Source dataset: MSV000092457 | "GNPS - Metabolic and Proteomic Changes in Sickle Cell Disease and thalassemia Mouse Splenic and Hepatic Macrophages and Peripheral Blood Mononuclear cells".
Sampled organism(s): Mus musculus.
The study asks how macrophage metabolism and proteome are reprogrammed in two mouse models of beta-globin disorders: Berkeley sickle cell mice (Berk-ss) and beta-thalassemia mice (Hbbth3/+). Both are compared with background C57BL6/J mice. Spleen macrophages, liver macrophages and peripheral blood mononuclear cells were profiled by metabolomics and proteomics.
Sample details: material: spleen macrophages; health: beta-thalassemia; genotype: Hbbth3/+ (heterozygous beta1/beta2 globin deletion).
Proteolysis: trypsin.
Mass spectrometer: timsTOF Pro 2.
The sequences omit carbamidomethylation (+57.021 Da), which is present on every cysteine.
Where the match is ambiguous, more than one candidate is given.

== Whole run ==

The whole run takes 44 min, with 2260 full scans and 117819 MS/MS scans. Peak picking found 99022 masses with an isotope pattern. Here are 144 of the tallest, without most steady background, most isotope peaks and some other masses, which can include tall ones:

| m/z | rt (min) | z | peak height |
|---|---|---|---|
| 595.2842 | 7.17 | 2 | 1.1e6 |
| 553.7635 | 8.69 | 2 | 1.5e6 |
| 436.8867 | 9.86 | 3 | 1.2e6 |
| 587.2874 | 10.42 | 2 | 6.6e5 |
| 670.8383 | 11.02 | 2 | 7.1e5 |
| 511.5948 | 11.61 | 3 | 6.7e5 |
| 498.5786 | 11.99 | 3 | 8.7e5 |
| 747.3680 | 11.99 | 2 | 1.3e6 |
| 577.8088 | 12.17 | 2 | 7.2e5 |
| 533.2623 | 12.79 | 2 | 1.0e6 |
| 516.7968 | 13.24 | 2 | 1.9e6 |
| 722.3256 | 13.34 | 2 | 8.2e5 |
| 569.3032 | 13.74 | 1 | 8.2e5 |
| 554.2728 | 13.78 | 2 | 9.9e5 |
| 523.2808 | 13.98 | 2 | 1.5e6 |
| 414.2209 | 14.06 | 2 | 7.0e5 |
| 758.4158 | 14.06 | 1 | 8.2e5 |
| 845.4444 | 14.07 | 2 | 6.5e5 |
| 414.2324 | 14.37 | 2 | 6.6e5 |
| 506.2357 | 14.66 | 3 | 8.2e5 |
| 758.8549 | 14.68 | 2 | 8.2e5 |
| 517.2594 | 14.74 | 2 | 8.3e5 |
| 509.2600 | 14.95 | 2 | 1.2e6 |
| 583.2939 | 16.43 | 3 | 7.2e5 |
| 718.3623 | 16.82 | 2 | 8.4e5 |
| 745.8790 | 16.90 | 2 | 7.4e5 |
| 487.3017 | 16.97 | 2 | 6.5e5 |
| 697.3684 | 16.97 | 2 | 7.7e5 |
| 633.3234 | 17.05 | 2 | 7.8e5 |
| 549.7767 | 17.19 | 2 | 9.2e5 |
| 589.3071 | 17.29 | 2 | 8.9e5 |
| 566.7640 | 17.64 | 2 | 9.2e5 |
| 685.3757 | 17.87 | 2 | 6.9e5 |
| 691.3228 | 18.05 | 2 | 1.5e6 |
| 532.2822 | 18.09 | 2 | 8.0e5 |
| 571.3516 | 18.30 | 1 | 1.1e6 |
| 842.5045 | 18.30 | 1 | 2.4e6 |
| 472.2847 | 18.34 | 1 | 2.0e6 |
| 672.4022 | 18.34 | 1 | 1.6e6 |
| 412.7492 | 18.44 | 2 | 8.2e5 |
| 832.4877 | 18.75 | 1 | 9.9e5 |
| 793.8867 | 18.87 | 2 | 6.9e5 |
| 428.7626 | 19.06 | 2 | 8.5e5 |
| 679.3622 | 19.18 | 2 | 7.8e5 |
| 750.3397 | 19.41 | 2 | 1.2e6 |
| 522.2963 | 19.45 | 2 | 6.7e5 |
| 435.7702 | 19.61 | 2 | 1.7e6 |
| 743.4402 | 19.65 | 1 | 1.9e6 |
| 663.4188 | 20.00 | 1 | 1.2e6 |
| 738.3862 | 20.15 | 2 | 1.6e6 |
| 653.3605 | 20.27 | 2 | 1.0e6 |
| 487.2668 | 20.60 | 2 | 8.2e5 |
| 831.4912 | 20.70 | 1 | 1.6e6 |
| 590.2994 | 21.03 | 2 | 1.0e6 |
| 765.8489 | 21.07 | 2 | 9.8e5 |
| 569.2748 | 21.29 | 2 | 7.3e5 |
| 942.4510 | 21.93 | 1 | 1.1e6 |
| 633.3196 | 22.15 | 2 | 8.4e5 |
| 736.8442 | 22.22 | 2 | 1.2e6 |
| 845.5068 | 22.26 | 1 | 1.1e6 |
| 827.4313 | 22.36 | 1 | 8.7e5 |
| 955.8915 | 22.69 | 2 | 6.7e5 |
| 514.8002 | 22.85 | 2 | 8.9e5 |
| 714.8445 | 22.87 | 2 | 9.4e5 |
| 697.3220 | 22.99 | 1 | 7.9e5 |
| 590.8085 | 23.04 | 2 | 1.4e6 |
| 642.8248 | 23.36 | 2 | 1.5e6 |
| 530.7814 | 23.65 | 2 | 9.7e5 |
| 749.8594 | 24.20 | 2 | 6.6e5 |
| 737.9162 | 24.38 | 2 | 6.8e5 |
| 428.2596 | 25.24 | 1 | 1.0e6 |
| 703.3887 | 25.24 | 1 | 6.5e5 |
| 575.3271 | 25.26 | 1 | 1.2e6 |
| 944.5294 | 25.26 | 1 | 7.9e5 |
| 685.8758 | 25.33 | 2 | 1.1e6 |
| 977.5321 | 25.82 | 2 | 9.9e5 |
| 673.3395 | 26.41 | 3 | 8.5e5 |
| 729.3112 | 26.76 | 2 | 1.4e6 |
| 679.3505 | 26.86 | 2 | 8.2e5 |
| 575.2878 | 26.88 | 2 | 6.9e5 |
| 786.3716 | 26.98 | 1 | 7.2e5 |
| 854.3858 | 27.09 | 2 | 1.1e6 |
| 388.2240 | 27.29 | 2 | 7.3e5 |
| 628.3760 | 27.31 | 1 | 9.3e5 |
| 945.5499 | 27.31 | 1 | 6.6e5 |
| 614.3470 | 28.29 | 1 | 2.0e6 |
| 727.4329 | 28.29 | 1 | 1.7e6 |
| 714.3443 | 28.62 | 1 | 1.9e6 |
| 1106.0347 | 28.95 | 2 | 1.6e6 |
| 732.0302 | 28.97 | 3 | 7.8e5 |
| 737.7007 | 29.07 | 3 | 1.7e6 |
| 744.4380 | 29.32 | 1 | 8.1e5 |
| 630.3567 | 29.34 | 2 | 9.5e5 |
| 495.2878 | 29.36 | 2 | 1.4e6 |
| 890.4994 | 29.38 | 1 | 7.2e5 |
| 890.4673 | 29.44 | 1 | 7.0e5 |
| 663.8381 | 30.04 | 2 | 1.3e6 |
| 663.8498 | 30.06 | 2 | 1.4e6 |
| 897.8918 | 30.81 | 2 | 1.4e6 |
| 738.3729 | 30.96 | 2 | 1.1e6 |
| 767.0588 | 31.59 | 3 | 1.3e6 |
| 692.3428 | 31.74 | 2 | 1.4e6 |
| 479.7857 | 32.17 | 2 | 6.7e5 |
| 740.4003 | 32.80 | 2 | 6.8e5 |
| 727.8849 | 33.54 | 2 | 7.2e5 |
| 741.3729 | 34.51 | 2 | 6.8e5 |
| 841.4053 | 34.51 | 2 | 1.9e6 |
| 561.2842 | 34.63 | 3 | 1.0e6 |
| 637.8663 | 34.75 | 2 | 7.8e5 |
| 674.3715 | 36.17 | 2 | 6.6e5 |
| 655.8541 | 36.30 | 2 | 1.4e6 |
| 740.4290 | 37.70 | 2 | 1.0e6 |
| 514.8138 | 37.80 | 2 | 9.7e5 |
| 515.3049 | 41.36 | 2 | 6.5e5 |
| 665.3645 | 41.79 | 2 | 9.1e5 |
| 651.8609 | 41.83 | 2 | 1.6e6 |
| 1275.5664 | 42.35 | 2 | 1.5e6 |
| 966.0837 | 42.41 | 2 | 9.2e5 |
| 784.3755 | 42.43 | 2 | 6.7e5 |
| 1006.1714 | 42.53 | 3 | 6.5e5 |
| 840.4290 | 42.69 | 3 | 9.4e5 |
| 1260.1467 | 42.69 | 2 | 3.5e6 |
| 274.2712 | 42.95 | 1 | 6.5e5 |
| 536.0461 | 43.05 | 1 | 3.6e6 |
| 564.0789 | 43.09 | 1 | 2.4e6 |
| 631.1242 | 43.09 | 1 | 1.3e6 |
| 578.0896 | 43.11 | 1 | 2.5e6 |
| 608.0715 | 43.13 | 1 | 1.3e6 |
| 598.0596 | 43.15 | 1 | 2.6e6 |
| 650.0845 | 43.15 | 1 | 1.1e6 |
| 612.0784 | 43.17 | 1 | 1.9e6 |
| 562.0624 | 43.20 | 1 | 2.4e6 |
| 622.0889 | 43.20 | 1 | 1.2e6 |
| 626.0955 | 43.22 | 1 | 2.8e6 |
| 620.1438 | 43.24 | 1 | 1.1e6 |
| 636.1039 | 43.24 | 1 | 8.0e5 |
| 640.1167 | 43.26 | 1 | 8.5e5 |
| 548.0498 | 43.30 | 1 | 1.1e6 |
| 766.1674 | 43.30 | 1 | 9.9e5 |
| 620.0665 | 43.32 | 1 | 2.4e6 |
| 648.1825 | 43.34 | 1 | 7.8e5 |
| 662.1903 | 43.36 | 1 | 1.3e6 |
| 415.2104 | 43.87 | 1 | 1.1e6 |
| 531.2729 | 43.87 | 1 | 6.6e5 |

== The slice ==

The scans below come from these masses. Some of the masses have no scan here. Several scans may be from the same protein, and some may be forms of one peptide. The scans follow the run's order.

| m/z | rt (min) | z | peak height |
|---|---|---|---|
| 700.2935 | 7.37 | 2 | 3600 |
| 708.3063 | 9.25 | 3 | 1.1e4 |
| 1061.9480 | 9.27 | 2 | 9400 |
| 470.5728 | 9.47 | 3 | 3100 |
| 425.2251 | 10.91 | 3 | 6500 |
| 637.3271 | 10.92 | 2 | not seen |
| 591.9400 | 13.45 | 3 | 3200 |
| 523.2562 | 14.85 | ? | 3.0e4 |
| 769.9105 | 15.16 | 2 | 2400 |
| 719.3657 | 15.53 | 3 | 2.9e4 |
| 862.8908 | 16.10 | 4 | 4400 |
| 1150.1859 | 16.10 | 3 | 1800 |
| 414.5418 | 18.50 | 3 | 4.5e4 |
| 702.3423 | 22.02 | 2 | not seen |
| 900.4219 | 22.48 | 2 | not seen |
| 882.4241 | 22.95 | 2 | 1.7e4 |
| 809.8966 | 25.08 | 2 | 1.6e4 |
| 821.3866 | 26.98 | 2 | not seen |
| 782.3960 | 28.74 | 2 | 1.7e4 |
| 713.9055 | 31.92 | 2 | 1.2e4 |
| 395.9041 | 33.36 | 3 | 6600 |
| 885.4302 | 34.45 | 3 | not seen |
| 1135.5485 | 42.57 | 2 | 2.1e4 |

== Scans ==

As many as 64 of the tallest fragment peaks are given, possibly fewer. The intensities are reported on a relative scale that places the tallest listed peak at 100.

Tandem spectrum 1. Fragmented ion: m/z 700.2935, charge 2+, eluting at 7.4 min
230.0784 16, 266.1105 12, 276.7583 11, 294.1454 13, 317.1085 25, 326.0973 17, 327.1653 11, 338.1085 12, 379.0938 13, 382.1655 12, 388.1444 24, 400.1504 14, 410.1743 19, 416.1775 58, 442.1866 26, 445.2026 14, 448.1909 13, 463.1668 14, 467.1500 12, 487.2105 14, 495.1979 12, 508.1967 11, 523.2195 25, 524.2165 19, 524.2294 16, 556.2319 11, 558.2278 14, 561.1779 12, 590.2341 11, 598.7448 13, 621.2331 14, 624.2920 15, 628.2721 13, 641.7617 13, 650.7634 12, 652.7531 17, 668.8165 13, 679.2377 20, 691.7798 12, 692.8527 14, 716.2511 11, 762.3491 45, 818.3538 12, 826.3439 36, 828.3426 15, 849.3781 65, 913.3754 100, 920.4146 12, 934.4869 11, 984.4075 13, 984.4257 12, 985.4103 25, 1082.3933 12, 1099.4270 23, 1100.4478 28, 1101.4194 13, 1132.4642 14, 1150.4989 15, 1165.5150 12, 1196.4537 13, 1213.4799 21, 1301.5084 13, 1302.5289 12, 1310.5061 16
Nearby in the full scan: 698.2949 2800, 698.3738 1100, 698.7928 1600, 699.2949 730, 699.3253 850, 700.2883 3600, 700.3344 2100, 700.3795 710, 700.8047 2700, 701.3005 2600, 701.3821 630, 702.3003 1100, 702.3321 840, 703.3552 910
Assigned peaks: 294.1454 = y2; 317.1085 = internal-SND; 388.1444 = internal-SNDA; 416.1775 = b4; 448.1909 = y8-H2O++; 487.2105 = b5; 523.2195 = y4; 556.2319 = b6-H2O; 641.7617 = y12-H2O++; 650.7634 = y12++; 691.7798 = precursor-NH3++; 762.3491 = y7-CH4SO; 826.3439 = y7; 849.3781 = y8-CH4SO; 913.3754 = y8; 920.4146 = y9-CH4SO; 984.4075 = y9; 1082.3933 = y10-NH3; 1099.4270 = y10; 1196.4537 = y11-NH3; 1213.4799 = y11
Ranked matches:
* VSNDASGM(ox)VNDM(ox)K (prob. 99%)
Protein: Nuclear pore complex protein Nup214 (Nup214, Q80U93)

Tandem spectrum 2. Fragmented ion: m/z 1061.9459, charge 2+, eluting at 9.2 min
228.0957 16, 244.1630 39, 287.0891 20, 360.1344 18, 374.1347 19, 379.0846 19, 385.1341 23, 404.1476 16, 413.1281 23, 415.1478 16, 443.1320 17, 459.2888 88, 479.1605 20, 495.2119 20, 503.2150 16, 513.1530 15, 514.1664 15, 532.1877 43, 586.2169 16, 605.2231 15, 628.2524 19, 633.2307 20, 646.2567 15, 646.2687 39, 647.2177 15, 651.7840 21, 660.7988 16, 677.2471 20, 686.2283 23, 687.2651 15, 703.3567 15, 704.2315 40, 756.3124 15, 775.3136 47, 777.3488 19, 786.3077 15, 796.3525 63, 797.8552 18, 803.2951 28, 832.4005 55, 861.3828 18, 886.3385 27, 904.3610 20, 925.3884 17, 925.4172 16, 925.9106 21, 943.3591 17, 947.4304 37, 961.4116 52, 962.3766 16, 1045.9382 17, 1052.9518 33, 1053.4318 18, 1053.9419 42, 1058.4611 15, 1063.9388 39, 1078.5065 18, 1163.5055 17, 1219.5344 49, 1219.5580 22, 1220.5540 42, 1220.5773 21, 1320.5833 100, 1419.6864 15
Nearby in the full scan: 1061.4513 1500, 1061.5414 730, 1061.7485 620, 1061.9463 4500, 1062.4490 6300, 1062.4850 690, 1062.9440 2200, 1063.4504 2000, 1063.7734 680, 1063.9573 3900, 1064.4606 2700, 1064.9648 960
Assigned peaks: 244.1630 = y2; 385.1341 = b4-H2O; 459.2888 = y4; 514.1664 = b5-H2O; 532.1877 = b5; 647.2177 = b6; 651.7840 = y12-H2O++; 660.7988 = y12++; 686.2283 = b7-H2O; 703.3567 = y6; 704.2315 = b7; 796.3525 = y15++; 803.2951 = b8; 832.4005 = y7; 886.3385 = b9-H2O; 904.3610 = b9; 925.3884 = y17++; 943.3591 = b10-H2O; 947.4304 = y8; 1052.9518 = precursor-H2O++; 1053.4318 = precursor-NH3++; 1053.9419 = precursor-NH3++ iso1; 1058.4611 = y9-NH3; 1219.5344 = y11; 1320.5833 = y12; 1419.6864 = y13
Ranked matches:
* SDAEEDGVTGSQDEEDSKPK (prob. 99%)
Protein: Calnexin (Canx, P35564)

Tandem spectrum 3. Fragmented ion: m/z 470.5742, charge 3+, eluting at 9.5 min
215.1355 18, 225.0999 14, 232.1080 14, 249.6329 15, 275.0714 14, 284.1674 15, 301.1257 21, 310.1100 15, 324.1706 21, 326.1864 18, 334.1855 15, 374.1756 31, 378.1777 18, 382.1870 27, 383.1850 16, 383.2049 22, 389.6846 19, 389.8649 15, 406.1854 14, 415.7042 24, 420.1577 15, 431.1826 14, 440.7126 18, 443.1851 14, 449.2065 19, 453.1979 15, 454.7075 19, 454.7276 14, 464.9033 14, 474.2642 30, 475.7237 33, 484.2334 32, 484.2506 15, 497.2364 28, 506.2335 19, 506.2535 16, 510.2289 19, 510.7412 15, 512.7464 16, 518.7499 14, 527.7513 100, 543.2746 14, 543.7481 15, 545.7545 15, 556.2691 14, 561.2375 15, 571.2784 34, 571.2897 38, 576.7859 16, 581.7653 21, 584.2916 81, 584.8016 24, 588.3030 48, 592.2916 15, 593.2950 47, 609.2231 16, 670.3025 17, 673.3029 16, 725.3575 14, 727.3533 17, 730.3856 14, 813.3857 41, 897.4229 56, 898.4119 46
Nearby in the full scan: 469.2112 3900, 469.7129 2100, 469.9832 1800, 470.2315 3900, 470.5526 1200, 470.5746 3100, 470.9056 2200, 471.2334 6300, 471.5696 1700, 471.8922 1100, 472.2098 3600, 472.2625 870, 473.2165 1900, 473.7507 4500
Assigned peaks: 215.1355 = a2; 383.2049 = y3-H2O; 389.8649 = y10+++; 415.7042 = y7++; 464.9033 = precursor-NH3+++; 475.7237 = y8-NH3++; 484.2334 = y8++; 518.7499 = y9-H2O++; 527.7513 = y9++; 584.2916 = y10++; 725.3575 = y6-H2O; 813.3857 = y7-NH3
Ranked matches:
* ELLSHSADRPER (prob. 90%)
Protein: Guanine nucleotide exchange factor VAV2 (Vav2, Q60992)

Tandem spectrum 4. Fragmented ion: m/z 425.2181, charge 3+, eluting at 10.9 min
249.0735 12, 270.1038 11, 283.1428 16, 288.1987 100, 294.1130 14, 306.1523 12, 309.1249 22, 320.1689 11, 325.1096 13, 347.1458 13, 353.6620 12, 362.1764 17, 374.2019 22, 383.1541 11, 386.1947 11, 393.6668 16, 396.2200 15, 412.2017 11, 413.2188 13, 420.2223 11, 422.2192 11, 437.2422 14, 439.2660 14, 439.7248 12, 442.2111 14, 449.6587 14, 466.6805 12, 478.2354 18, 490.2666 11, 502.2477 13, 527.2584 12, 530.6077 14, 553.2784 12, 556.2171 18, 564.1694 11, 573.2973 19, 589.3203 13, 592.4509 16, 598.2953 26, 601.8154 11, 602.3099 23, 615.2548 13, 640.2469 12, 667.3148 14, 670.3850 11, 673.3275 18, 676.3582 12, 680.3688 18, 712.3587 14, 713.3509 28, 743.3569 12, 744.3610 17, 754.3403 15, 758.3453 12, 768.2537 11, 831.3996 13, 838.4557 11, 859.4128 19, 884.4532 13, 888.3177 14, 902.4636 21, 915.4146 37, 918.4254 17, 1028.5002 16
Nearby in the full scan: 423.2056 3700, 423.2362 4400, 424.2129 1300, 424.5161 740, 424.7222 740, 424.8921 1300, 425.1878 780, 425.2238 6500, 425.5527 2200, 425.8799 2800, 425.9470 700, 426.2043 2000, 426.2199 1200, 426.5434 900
Assigned peaks: 288.1987 = y2; 573.2973 = y10++; 589.3203 = y5; 598.2953 = b6; 601.8154 = y11++; 667.3148 = b7-H2O; 676.3582 = y6; 754.3403 = b8-H2O; 884.4532 = y8-H2O; 902.4636 = y8
Ranked matches:
* AGSRPESSVDLR (prob. 99%)
Protein: ArhGAP9 (Arhgap9, Q1HDU4)

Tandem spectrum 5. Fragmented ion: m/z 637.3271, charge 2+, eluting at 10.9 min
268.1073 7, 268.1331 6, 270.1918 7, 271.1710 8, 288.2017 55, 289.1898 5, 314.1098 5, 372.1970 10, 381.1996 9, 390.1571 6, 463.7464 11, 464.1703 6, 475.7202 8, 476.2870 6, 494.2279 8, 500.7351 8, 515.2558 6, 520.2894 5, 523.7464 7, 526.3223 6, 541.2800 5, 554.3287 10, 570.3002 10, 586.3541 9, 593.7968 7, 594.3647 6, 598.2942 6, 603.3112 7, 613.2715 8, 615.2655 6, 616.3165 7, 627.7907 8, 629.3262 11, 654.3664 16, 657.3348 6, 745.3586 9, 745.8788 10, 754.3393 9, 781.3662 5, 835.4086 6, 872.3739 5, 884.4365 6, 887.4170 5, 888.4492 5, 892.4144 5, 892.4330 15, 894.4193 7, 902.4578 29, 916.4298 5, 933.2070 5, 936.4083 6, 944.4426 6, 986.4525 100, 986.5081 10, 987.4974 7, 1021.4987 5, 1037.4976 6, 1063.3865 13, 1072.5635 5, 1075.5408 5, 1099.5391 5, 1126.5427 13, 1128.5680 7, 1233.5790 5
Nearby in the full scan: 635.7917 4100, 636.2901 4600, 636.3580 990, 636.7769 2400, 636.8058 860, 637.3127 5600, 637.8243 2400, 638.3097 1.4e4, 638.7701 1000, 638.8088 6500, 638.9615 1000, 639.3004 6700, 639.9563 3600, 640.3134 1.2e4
Same neutral mass as scan 4, in a different charge state and at about the same time. Shared peaks include that scan's b6, y2 and y8.
Assigned peaks: 270.1918 = y2-H2O; 288.2017 = y2; 372.1970 = b4; 570.3002 = a6; 598.2942 = b6; 615.2655 = internal-PESSVD; 902.4578 = y8; 986.4525 = b10; 1099.5391 = b11; 1128.5680 = y10-NH3
Ranked matches:
* AGSRPESSVDLR (prob. 90%)
Protein: ArhGAP9 (Arhgap9, Q1HDU4)

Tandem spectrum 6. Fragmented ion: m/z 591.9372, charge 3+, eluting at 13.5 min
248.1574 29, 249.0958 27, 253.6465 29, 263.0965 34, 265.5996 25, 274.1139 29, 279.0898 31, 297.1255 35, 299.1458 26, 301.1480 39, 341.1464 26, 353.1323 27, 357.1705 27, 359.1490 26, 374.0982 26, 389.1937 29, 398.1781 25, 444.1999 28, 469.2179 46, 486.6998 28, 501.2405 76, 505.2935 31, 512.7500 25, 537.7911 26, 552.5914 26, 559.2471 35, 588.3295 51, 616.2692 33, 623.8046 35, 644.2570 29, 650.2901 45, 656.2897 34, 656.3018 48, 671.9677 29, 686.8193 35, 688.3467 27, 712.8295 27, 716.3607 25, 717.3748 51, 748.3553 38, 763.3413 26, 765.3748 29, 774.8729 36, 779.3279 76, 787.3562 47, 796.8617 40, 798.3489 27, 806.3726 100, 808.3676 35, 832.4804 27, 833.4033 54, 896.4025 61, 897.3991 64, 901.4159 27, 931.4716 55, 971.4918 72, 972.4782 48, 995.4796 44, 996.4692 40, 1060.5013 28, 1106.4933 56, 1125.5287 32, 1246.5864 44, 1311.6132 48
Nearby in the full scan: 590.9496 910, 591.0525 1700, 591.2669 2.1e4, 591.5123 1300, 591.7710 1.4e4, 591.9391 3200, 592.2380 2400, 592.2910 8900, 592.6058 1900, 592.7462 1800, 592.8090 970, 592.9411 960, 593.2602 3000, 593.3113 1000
Assigned peaks: 248.1574 = y2; 505.2935 = y4; 588.3295 = y5-CH4SO; 650.2901 = b5; 716.3607 = y12-CH4SO++; 717.3748 = y6-CH4SO; 748.3553 = y12++; 779.3279 = b6; 796.8617 = y13-H2O++; 896.4025 = y7; 897.3991 = y7 iso1; 931.4716 = y8-CH4SO; 995.4796 = y8; 1106.4933 = y9-H2O; 1246.5864 = y10-CH4SO
Ranked matches:
* YDGKWEVDEM(ox)KETK (prob. 90%)
Protein: Calnexin (Canx, P35564)

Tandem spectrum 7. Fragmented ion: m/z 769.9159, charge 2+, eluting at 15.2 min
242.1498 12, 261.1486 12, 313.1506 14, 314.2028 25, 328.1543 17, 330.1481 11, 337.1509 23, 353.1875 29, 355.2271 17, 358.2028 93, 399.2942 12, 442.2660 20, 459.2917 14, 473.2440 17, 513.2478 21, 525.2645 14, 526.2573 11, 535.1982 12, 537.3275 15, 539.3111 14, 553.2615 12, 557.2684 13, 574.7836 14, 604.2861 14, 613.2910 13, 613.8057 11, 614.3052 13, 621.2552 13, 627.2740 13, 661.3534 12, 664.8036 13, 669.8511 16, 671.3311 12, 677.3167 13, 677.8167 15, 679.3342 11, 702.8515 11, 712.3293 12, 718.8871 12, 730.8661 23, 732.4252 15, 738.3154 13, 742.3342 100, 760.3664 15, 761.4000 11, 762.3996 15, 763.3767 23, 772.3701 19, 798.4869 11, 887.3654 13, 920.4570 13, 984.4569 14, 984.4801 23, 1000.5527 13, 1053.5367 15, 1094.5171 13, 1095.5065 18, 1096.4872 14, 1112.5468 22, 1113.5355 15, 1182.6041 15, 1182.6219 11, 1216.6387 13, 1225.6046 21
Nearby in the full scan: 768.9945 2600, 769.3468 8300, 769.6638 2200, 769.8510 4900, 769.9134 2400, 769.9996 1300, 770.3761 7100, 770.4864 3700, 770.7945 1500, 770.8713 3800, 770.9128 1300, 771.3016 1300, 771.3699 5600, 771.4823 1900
Assigned peaks: 314.2028 = b3; 358.2028 = y3; 473.2440 = y4; 627.2740 = y6-H2O; 661.3534 = y12-NH3++; 669.8511 = y12++; 742.3342 = y7; 761.4000 = precursor-NH3++; 984.4801 = y9; 1094.5171 = y10-H2O; 1095.5065 = y10-NH3; 1112.5468 = y10; 1225.6046 = y11
Ranked matches:
* SLLIQNKPGDDPNK (prob. 99%)
Protein: Nuclear pore complex protein Nup214 (Nup214, Q80U93)

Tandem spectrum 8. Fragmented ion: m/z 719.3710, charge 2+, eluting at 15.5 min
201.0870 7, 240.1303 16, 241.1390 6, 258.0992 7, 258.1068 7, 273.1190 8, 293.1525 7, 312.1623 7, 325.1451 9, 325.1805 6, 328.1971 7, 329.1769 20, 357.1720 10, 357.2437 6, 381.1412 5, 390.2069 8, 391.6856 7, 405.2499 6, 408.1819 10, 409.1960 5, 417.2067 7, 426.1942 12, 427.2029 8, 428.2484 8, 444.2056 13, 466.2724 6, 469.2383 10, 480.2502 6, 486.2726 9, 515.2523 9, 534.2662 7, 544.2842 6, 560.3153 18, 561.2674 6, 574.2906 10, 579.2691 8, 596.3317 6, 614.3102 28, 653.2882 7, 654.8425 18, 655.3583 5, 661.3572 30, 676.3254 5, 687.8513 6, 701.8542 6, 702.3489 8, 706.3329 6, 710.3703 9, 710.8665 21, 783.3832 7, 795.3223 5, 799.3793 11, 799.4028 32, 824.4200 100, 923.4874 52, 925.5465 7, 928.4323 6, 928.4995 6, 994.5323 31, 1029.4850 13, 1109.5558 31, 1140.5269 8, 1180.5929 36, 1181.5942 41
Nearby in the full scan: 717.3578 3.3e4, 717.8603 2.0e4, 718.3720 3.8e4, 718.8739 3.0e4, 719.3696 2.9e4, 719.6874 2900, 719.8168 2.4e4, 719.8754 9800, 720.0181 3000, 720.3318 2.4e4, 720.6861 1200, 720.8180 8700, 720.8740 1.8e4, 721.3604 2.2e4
Assigned peaks: 240.1303 = b2-H2O; 258.1068 = internal-ADA; 329.1769 = b3; 357.1720 = internal-ADAV; 390.2069 = y3; 426.1942 = b4-H2O; 444.2056 = b4; 486.2726 = y4-NH3; 515.2523 = b5; 560.3153 = y5; 614.3102 = b6; 654.8425 = y12++; 661.3572 = y6; 710.3703 = precursor-H2O++; 710.8665 = precursor-NH3++; 824.4200 = y7; 923.4874 = y8; 994.5323 = y9; 1109.5558 = y10; 1180.5929 = y11; 1181.5942 = y11 iso1
Ranked matches:
* EKADAVYTGLNTR (prob. 99%)
Protein: High affinity immunoglobulin epsilon receptor subunit gamma (Fcer1g, P20491)

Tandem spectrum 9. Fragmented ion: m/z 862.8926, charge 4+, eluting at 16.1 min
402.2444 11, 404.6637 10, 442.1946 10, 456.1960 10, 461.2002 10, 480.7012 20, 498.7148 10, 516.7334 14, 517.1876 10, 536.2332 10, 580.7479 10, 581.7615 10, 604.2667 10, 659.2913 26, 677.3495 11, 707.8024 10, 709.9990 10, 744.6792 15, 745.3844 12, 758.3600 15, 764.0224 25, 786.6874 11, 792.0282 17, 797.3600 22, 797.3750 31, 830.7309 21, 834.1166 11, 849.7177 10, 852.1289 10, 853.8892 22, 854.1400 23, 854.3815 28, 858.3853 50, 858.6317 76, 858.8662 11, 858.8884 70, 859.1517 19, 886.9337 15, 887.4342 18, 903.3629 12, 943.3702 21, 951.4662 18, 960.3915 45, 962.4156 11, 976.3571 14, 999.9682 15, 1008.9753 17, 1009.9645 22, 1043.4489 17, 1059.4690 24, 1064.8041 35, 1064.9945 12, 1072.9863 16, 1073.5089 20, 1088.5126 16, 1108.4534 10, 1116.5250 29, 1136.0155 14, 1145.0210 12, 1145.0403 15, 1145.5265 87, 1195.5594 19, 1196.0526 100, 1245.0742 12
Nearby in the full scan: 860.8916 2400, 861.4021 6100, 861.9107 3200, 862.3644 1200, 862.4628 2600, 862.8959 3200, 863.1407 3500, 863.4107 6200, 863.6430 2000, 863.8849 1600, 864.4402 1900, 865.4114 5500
Assigned peaks: 402.2444 = y3; 442.1946 = b4-NH3; 480.7012 = b9++; 580.7479 = b11++; 659.2913 = b6; 707.8024 = b14-H2O++; 744.6792 = y19+++; 797.3750 = y21+++; 854.3815 = b24+++; 858.3853 = precursor-H2O++++; 858.6317 = precursor-NH3++++; 858.8884 = precursor-NH3++++ iso1; 886.9337 = y15++; 887.4342 = y15++ iso1; 903.3629 = b8; 943.3702 = b9-NH3; 951.4662 = y16++; 960.3915 = b9; 999.9682 = y17-H2O++; 1008.9753 = y17++; 1059.4690 = b10; 1064.8041 = y29+++; 1072.9863 = y18++; 1088.5126 = y9; 1108.4534 = b21-NH3++; 1116.5250 = y19++; 1136.0155 = y20-H2O++; 1145.0210 = y20++; 1195.5594 = y21++; 1245.0742 = y22++
Ranked matches:
* QKSDAEEDGVTGSQDEEDSKPKAEEDEILNR (prob. 90%)
Protein: Calnexin (Canx, P35564)

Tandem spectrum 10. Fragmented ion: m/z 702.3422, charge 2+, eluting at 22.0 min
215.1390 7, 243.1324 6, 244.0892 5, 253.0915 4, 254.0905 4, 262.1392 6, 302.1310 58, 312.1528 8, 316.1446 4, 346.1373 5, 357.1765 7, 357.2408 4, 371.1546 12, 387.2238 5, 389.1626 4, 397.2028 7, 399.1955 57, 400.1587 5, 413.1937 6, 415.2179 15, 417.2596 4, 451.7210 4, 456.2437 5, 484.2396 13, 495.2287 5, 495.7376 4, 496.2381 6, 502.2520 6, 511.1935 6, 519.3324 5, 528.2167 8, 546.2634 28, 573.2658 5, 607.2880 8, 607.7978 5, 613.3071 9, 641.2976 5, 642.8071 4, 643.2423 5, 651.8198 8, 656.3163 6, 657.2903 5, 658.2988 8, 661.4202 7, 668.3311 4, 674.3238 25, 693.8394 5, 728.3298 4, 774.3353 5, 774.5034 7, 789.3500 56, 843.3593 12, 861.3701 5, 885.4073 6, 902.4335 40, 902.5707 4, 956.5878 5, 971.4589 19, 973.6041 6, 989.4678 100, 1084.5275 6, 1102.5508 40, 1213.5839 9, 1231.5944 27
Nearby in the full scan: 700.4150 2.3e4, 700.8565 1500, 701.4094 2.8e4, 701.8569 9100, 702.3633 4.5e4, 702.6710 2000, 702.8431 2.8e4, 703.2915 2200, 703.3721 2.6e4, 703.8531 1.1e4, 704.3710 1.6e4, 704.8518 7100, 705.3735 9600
Assigned peaks: 215.1390 = internal-EL-CO; 243.1324 = internal-EL; 253.0915 = internal-HD; 262.1392 = y2; 302.1310 = b3; 357.1765 = internal-LDQ; 387.2238 = a4; 397.2028 = b4-H2O; 399.1955 = y3; 400.1587 = internal-FHD; 413.1937 = internal-QFH; 415.2179 = b4; 451.7210 = y7++; 484.2396 = b5-H2O; 502.2520 = b5; 528.2167 = internal-DQFH; 546.2634 = y4; 642.8071 = y11-H2O++; 651.8198 = y11++; 656.3163 = y5-H2O; 674.3238 = y5; 789.3500 = y6; 885.4073 = y7-NH3; 902.4335 = y7; 971.4589 = y8-H2O; 989.4678 = y8; 1102.5508 = y9; 1213.5839 = y10-H2O; 1231.5944 = y10
Ranked matches:
* TAELSLDQFHDK (prob. 99%)
Protein: Calnexin (Canx, P35564)

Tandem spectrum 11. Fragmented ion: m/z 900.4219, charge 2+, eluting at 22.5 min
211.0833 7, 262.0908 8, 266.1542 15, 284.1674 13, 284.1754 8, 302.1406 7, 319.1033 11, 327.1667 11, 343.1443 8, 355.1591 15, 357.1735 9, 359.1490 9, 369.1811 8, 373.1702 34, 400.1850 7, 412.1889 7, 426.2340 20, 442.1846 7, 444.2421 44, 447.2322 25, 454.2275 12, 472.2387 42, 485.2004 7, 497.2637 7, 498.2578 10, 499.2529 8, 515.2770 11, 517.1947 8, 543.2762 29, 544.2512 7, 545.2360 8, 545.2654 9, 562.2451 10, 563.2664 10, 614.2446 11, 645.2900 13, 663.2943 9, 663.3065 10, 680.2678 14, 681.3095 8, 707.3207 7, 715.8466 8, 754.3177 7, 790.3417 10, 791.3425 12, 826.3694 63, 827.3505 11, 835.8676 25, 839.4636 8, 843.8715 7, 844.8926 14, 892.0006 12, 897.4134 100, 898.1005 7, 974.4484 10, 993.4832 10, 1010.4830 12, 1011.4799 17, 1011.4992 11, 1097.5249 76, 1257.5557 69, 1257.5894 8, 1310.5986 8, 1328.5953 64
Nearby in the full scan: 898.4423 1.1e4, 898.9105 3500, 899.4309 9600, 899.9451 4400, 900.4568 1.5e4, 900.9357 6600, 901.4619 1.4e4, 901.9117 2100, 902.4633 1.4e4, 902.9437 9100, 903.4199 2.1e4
Assigned peaks: 284.1754 = y2; 319.1033 = internal-ACS; 355.1591 = b4-H2O; 373.1702 = b4; 444.2421 = a5; 447.2322 = y3; 454.2275 = b5-H2O; 472.2387 = b5; 515.2770 = a6; 543.2762 = b6; 544.2512 = y4-H2O; 545.2360 = y4-NH3; 645.2900 = y5-H2O; 663.3065 = y5; 790.3417 = b8; 826.3694 = y6; 827.3505 = b15++; 843.8715 = y15++; 897.4134 = y7; 974.4484 = b10; 1010.4830 = y8; 1097.5249 = y9; 1257.5557 = y10; 1310.5986 = y11-H2O; 1328.5953 = y11
Ranked matches:
* LGSDVACSLAYTDYHK (prob. 99%)
Protein: 2-hydroxyacyl-CoA lyase 2 (Ilvbl, Q8BU33)

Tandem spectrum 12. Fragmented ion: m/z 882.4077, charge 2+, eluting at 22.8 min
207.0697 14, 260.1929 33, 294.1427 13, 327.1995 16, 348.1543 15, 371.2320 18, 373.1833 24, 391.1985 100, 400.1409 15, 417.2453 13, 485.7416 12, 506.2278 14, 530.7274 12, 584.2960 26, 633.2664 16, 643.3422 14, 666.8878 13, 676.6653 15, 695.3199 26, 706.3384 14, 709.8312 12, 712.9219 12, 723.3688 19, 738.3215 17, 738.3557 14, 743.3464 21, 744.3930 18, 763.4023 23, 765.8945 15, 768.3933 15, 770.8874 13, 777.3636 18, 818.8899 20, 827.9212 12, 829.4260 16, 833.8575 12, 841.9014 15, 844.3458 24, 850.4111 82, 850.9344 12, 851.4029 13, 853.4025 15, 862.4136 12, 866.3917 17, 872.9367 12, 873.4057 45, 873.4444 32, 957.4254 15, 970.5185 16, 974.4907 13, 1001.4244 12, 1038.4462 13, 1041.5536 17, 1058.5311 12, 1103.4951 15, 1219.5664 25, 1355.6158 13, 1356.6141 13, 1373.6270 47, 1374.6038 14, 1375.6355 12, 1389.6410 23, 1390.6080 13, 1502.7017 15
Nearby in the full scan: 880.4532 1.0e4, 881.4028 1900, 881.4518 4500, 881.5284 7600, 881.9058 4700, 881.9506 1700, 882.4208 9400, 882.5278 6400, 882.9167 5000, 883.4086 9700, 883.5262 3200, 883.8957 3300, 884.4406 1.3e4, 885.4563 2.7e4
Assigned peaks: 294.1427 = y2; 327.1995 = y3-CH4SO; 348.1543 = b3; 391.1985 = y3; 506.2278 = y4; 706.3384 = y6; 844.3458 = b7; 850.4111 = precursor-CH4SO++; 873.4057 = precursor-H2O++; 957.4254 = b8; 1355.6158 = b12-H2O; 1356.6141 = b12-H2O iso1; 1373.6270 = b12
Ranked matches:
* EAFEETHLTSLDPM(ox)K (prob. 99%)
Protein: Pyridoxine-5'-phosphate oxidase (Pnpo, Q91XF0)

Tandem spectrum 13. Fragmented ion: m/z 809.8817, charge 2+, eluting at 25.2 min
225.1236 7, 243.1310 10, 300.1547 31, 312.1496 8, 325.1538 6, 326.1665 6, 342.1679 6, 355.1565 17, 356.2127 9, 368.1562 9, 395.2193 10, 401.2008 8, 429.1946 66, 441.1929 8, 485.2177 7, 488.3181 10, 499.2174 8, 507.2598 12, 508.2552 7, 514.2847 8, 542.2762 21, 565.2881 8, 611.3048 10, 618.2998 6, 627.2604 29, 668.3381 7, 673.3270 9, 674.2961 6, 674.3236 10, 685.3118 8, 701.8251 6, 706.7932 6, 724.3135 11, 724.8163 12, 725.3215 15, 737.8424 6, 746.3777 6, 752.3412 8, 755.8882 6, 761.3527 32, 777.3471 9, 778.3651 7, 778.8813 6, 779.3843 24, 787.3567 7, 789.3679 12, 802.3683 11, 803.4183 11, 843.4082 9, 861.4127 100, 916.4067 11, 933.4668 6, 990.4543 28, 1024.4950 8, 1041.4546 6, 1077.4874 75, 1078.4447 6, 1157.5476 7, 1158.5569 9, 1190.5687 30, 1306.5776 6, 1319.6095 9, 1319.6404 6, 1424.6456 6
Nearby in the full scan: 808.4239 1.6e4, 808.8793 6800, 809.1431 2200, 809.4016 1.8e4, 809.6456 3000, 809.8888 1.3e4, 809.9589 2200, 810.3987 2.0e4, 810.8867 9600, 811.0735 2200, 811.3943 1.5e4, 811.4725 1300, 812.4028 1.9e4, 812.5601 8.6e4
Assigned peaks: 225.1236 = internal-LE-H2O; 243.1310 = internal-LE; 300.1547 = b3; 401.2008 = a4; 429.1946 = b4; 507.2598 = y4; 514.2847 = a5; 542.2762 = b5; 611.3048 = b6-H2O; 843.4082 = y7-H2O; 861.4127 = y7; 990.4543 = y8; 1077.4874 = y9; 1190.5687 = y10; 1319.6095 = y11
Ranked matches:
* DALELSEPEQCLSK (prob. 90%)
Protein: ArhGAP9 (Arhgap9, Q1HDU4)

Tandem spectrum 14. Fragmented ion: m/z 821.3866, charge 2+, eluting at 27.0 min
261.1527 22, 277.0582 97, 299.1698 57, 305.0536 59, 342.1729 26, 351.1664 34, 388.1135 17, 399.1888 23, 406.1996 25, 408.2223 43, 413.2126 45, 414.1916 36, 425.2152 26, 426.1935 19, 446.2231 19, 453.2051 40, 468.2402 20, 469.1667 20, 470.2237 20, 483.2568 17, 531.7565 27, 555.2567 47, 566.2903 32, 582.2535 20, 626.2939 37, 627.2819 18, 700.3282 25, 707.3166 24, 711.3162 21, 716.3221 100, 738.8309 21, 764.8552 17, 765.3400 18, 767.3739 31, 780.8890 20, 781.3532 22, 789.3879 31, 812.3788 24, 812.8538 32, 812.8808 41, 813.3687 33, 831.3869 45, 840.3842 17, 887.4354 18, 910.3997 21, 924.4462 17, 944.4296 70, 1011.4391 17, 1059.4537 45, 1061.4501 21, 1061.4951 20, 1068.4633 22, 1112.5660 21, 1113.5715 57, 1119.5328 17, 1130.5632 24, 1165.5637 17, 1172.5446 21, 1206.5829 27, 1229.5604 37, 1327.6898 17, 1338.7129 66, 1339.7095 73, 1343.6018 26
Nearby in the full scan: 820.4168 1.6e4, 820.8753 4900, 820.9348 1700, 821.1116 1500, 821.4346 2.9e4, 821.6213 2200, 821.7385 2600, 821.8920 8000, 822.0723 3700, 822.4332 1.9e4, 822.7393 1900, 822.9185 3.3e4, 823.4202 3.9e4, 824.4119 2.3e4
Assigned peaks: 261.1527 = y2; 299.1698 = b3; 408.2223 = y3; 413.2126 = b4; 453.2051 = b5-NH3; 555.2567 = y4; 566.2903 = b6-NH3; 626.2939 = y5; 789.3879 = precursor-CH4SO++; 812.3788 = b8; 812.8808 = precursor-NH3++; 944.4296 = y8; 1059.4537 = y9; 1165.5637 = y11-CH4SO; 1172.5446 = y10; 1229.5604 = y11; 1343.6018 = y12
Ranked matches:
* LGQNGLDNGFAM(ox)FNK (prob. 99%)
Protein: Peroxisomal acyl-coenzyme A oxidase 3 (Acox3, Q9EPL9)

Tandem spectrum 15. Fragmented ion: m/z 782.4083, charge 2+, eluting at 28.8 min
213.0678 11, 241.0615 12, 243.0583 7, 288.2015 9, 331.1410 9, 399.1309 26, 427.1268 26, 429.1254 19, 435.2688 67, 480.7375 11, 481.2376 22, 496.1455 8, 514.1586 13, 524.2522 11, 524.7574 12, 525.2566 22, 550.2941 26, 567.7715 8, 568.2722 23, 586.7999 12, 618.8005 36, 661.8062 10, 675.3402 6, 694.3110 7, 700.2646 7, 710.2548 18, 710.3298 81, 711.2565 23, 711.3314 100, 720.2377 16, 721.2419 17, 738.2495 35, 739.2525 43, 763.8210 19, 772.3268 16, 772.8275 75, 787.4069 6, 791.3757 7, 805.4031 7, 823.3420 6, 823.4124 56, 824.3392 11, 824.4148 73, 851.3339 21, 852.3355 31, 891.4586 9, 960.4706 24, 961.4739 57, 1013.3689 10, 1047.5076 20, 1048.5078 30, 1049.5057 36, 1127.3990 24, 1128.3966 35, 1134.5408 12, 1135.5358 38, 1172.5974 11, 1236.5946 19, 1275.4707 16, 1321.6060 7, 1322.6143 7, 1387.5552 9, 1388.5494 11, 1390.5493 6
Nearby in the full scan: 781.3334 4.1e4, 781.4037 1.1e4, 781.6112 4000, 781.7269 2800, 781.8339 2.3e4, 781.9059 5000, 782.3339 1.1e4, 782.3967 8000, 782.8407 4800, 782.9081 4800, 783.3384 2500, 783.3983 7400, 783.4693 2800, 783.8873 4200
Assigned peaks: 586.7999 = y12-CH4SO++; 618.8005 = y12++; 675.3402 = y13++; 891.4586 = y9; 1172.5974 = y12-CH4SO; 1236.5946 = y12
Ranked matches:
* TLLPM(ox)TGVM(ox)VGDIGK (prob. 40%)
Protein: Peroxisomal acyl-coenzyme A oxidase 3 (Acox3, Q9EPL9), if the peptide is right

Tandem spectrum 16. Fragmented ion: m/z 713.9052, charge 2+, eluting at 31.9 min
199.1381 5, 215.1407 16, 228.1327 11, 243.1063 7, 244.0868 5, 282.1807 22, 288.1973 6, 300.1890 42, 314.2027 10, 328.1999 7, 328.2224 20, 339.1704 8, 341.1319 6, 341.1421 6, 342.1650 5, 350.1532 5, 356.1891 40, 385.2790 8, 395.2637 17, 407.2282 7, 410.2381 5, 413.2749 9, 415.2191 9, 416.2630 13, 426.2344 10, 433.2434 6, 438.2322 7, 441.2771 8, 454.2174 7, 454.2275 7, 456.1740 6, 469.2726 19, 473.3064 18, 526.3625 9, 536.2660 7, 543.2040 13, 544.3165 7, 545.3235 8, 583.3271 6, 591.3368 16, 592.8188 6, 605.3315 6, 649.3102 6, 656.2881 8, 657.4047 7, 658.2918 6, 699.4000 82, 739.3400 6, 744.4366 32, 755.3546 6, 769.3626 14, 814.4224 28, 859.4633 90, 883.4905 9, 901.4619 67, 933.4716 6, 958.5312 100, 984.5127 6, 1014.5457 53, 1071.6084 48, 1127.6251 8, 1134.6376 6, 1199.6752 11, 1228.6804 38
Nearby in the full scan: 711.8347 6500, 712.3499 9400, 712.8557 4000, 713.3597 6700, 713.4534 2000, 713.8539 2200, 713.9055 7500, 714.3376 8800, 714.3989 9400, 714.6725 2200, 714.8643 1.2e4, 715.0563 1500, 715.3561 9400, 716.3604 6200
Assigned peaks: 228.1327 = b2; 288.1973 = y2; 328.1999 = a3; 339.1704 = b3-NH3; 356.1891 = b3; 415.2191 = internal-LVDS; 416.2630 = y3; 469.2726 = b4; 544.3165 = y4; 591.3368 = y10-H2O++; 657.4047 = y5; 744.4366 = y6; 859.4633 = y7; 883.4905 = b8; 958.5312 = y8; 1071.6084 = y9; 1199.6752 = y10
Ranked matches:
* LNQLVDSLQQLR (prob. 99%)
Protein: Nuclear pore complex protein Nup214 (Nup214, Q80U93)

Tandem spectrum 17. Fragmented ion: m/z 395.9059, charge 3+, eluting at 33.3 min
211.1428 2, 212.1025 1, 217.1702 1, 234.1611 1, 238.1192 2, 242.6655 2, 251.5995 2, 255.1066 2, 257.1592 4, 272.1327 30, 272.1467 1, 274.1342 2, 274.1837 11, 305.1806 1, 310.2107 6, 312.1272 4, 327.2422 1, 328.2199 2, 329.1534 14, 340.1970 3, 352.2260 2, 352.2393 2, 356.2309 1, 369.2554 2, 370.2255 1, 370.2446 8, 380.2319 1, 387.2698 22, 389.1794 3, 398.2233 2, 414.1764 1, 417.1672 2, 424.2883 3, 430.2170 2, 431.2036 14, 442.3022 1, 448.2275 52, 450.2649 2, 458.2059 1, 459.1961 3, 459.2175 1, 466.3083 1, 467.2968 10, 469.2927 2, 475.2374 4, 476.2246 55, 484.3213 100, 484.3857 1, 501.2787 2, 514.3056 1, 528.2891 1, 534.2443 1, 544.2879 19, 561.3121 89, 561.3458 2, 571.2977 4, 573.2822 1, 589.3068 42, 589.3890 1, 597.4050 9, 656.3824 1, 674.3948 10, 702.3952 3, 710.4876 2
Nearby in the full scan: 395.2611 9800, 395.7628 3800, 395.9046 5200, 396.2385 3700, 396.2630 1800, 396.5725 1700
Assigned peaks: 242.6655 = b4++; 310.2107 = b3-H2O; 328.2199 = b3; 466.3083 = b4-H2O; 467.2968 = b4-NH3; 484.3213 = b4; 571.2977 = y5-H2O; 589.3068 = y5; 597.4050 = b5; 702.3952 = y6
Ranked matches:
* IITRIQAQSR (prob. 65%)
Protein: Myosin-7 (Myh7, Q91Z83), if the peptide is right

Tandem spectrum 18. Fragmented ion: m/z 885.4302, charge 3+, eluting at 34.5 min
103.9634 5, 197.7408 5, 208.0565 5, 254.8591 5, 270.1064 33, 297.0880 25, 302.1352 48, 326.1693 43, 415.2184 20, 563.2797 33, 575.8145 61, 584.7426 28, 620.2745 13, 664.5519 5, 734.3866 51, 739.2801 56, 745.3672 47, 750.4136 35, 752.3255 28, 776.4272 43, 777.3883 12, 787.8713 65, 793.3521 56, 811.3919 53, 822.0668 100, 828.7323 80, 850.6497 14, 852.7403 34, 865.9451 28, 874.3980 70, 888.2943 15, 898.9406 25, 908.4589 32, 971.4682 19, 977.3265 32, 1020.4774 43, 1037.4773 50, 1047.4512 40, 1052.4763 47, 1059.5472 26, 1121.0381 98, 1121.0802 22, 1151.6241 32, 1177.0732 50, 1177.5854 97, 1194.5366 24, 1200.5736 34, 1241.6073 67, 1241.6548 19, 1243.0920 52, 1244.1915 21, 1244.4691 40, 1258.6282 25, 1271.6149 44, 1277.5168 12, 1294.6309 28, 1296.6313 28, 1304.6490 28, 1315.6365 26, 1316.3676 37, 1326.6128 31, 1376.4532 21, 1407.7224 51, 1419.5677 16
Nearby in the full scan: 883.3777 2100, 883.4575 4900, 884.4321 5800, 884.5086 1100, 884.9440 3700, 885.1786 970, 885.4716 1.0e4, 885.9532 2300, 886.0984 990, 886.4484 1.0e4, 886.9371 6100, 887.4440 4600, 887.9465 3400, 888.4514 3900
Assigned peaks: 302.1352 = b3; 415.2184 = b4; 563.2797 = y5; 620.2745 = b11-H2O++; 898.9406 = y15++; 908.4589 = y8; 1020.4774 = y17++; 1177.0732 = y20++; 1241.6073 = y21++
Ranked matches:
* TAELSLDQFHDKTPYTIMFGPDK (prob. 90%)
Protein: Calnexin (Canx, P35564)

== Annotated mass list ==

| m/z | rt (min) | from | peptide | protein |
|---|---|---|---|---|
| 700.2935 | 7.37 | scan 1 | VSNDASGM(ox)VNDM(ox)K | Nup214 |
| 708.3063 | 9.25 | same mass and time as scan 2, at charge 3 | SDAEEDGVTGSQDEEDSKPK | Canx |
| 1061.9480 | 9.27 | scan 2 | SDAEEDGVTGSQDEEDSKPK | Canx |
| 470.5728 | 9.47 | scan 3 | ELLSHSADRPER | Vav2 |
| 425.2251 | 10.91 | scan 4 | AGSRPESSVDLR | Arhgap9 |
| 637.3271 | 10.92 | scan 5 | AGSRPESSVDLR | Arhgap9 |
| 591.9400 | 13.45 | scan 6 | YDGKWEVDEM(ox)KETK | Canx |
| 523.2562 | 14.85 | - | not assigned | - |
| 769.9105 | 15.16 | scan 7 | SLLIQNKPGDDPNK | Nup214 |
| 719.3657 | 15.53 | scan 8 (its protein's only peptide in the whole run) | EKADAVYTGLNTR | Fcer1g (rests on one peptide) |
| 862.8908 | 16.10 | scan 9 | QKSDAEEDGVTGSQDEEDSKPKAEEDEILNR | Canx |
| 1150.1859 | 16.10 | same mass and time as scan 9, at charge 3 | QKSDAEEDGVTGSQDEEDSKPKAEEDEILNR | Canx |
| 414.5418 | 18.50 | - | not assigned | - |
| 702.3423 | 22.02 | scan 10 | TAELSLDQFHDK | Canx |
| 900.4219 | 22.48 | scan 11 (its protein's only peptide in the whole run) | LGSDVACSLAYTDYHK | Ilvbl (rests on one peptide) |
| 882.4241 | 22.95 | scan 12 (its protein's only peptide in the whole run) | EAFEETHLTSLDPM(ox)K | Pnpo (rests on one peptide) |
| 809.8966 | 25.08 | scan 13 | DALELSEPEQCLSK | Arhgap9 |
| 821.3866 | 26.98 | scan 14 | LGQNGLDNGFAM(ox)FNK | Acox3 |
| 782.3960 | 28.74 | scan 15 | TLLPM(ox)TGVM(ox)VGDIGK (only a guess) | Acox3, if the peptide is right |
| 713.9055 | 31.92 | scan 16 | LNQLVDSLQQLR | Nup214 |
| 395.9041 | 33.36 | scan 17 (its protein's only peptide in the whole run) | IITRIQAQSR (uncertain) | Myh7, if the peptide is right (rests on one peptide) |
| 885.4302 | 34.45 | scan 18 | TAELSLDQFHDKTPYTIMFGPDK | Canx |
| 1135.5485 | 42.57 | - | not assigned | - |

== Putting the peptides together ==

- Scans 1, 7 and 16: 3 peptides of Nuclear pore complex protein Nup214 (Nup214, Q80U93). These scans cover residues 66-79, 144-156 and 869-880 of its 2085 residues.
- Scans 2, 6, 9, 10 and 18: 5 peptides of Calnexin (Canx, P35564). These scans cover residues 101-114, 172-194 and 551-581 of its 591 residues.
- Scans 4, 5 and 13: 2 peptides of ArhGAP9 (Arhgap9, Q1HDU4). These scans cover residues 288-299 and 554-567 of its 648 residues.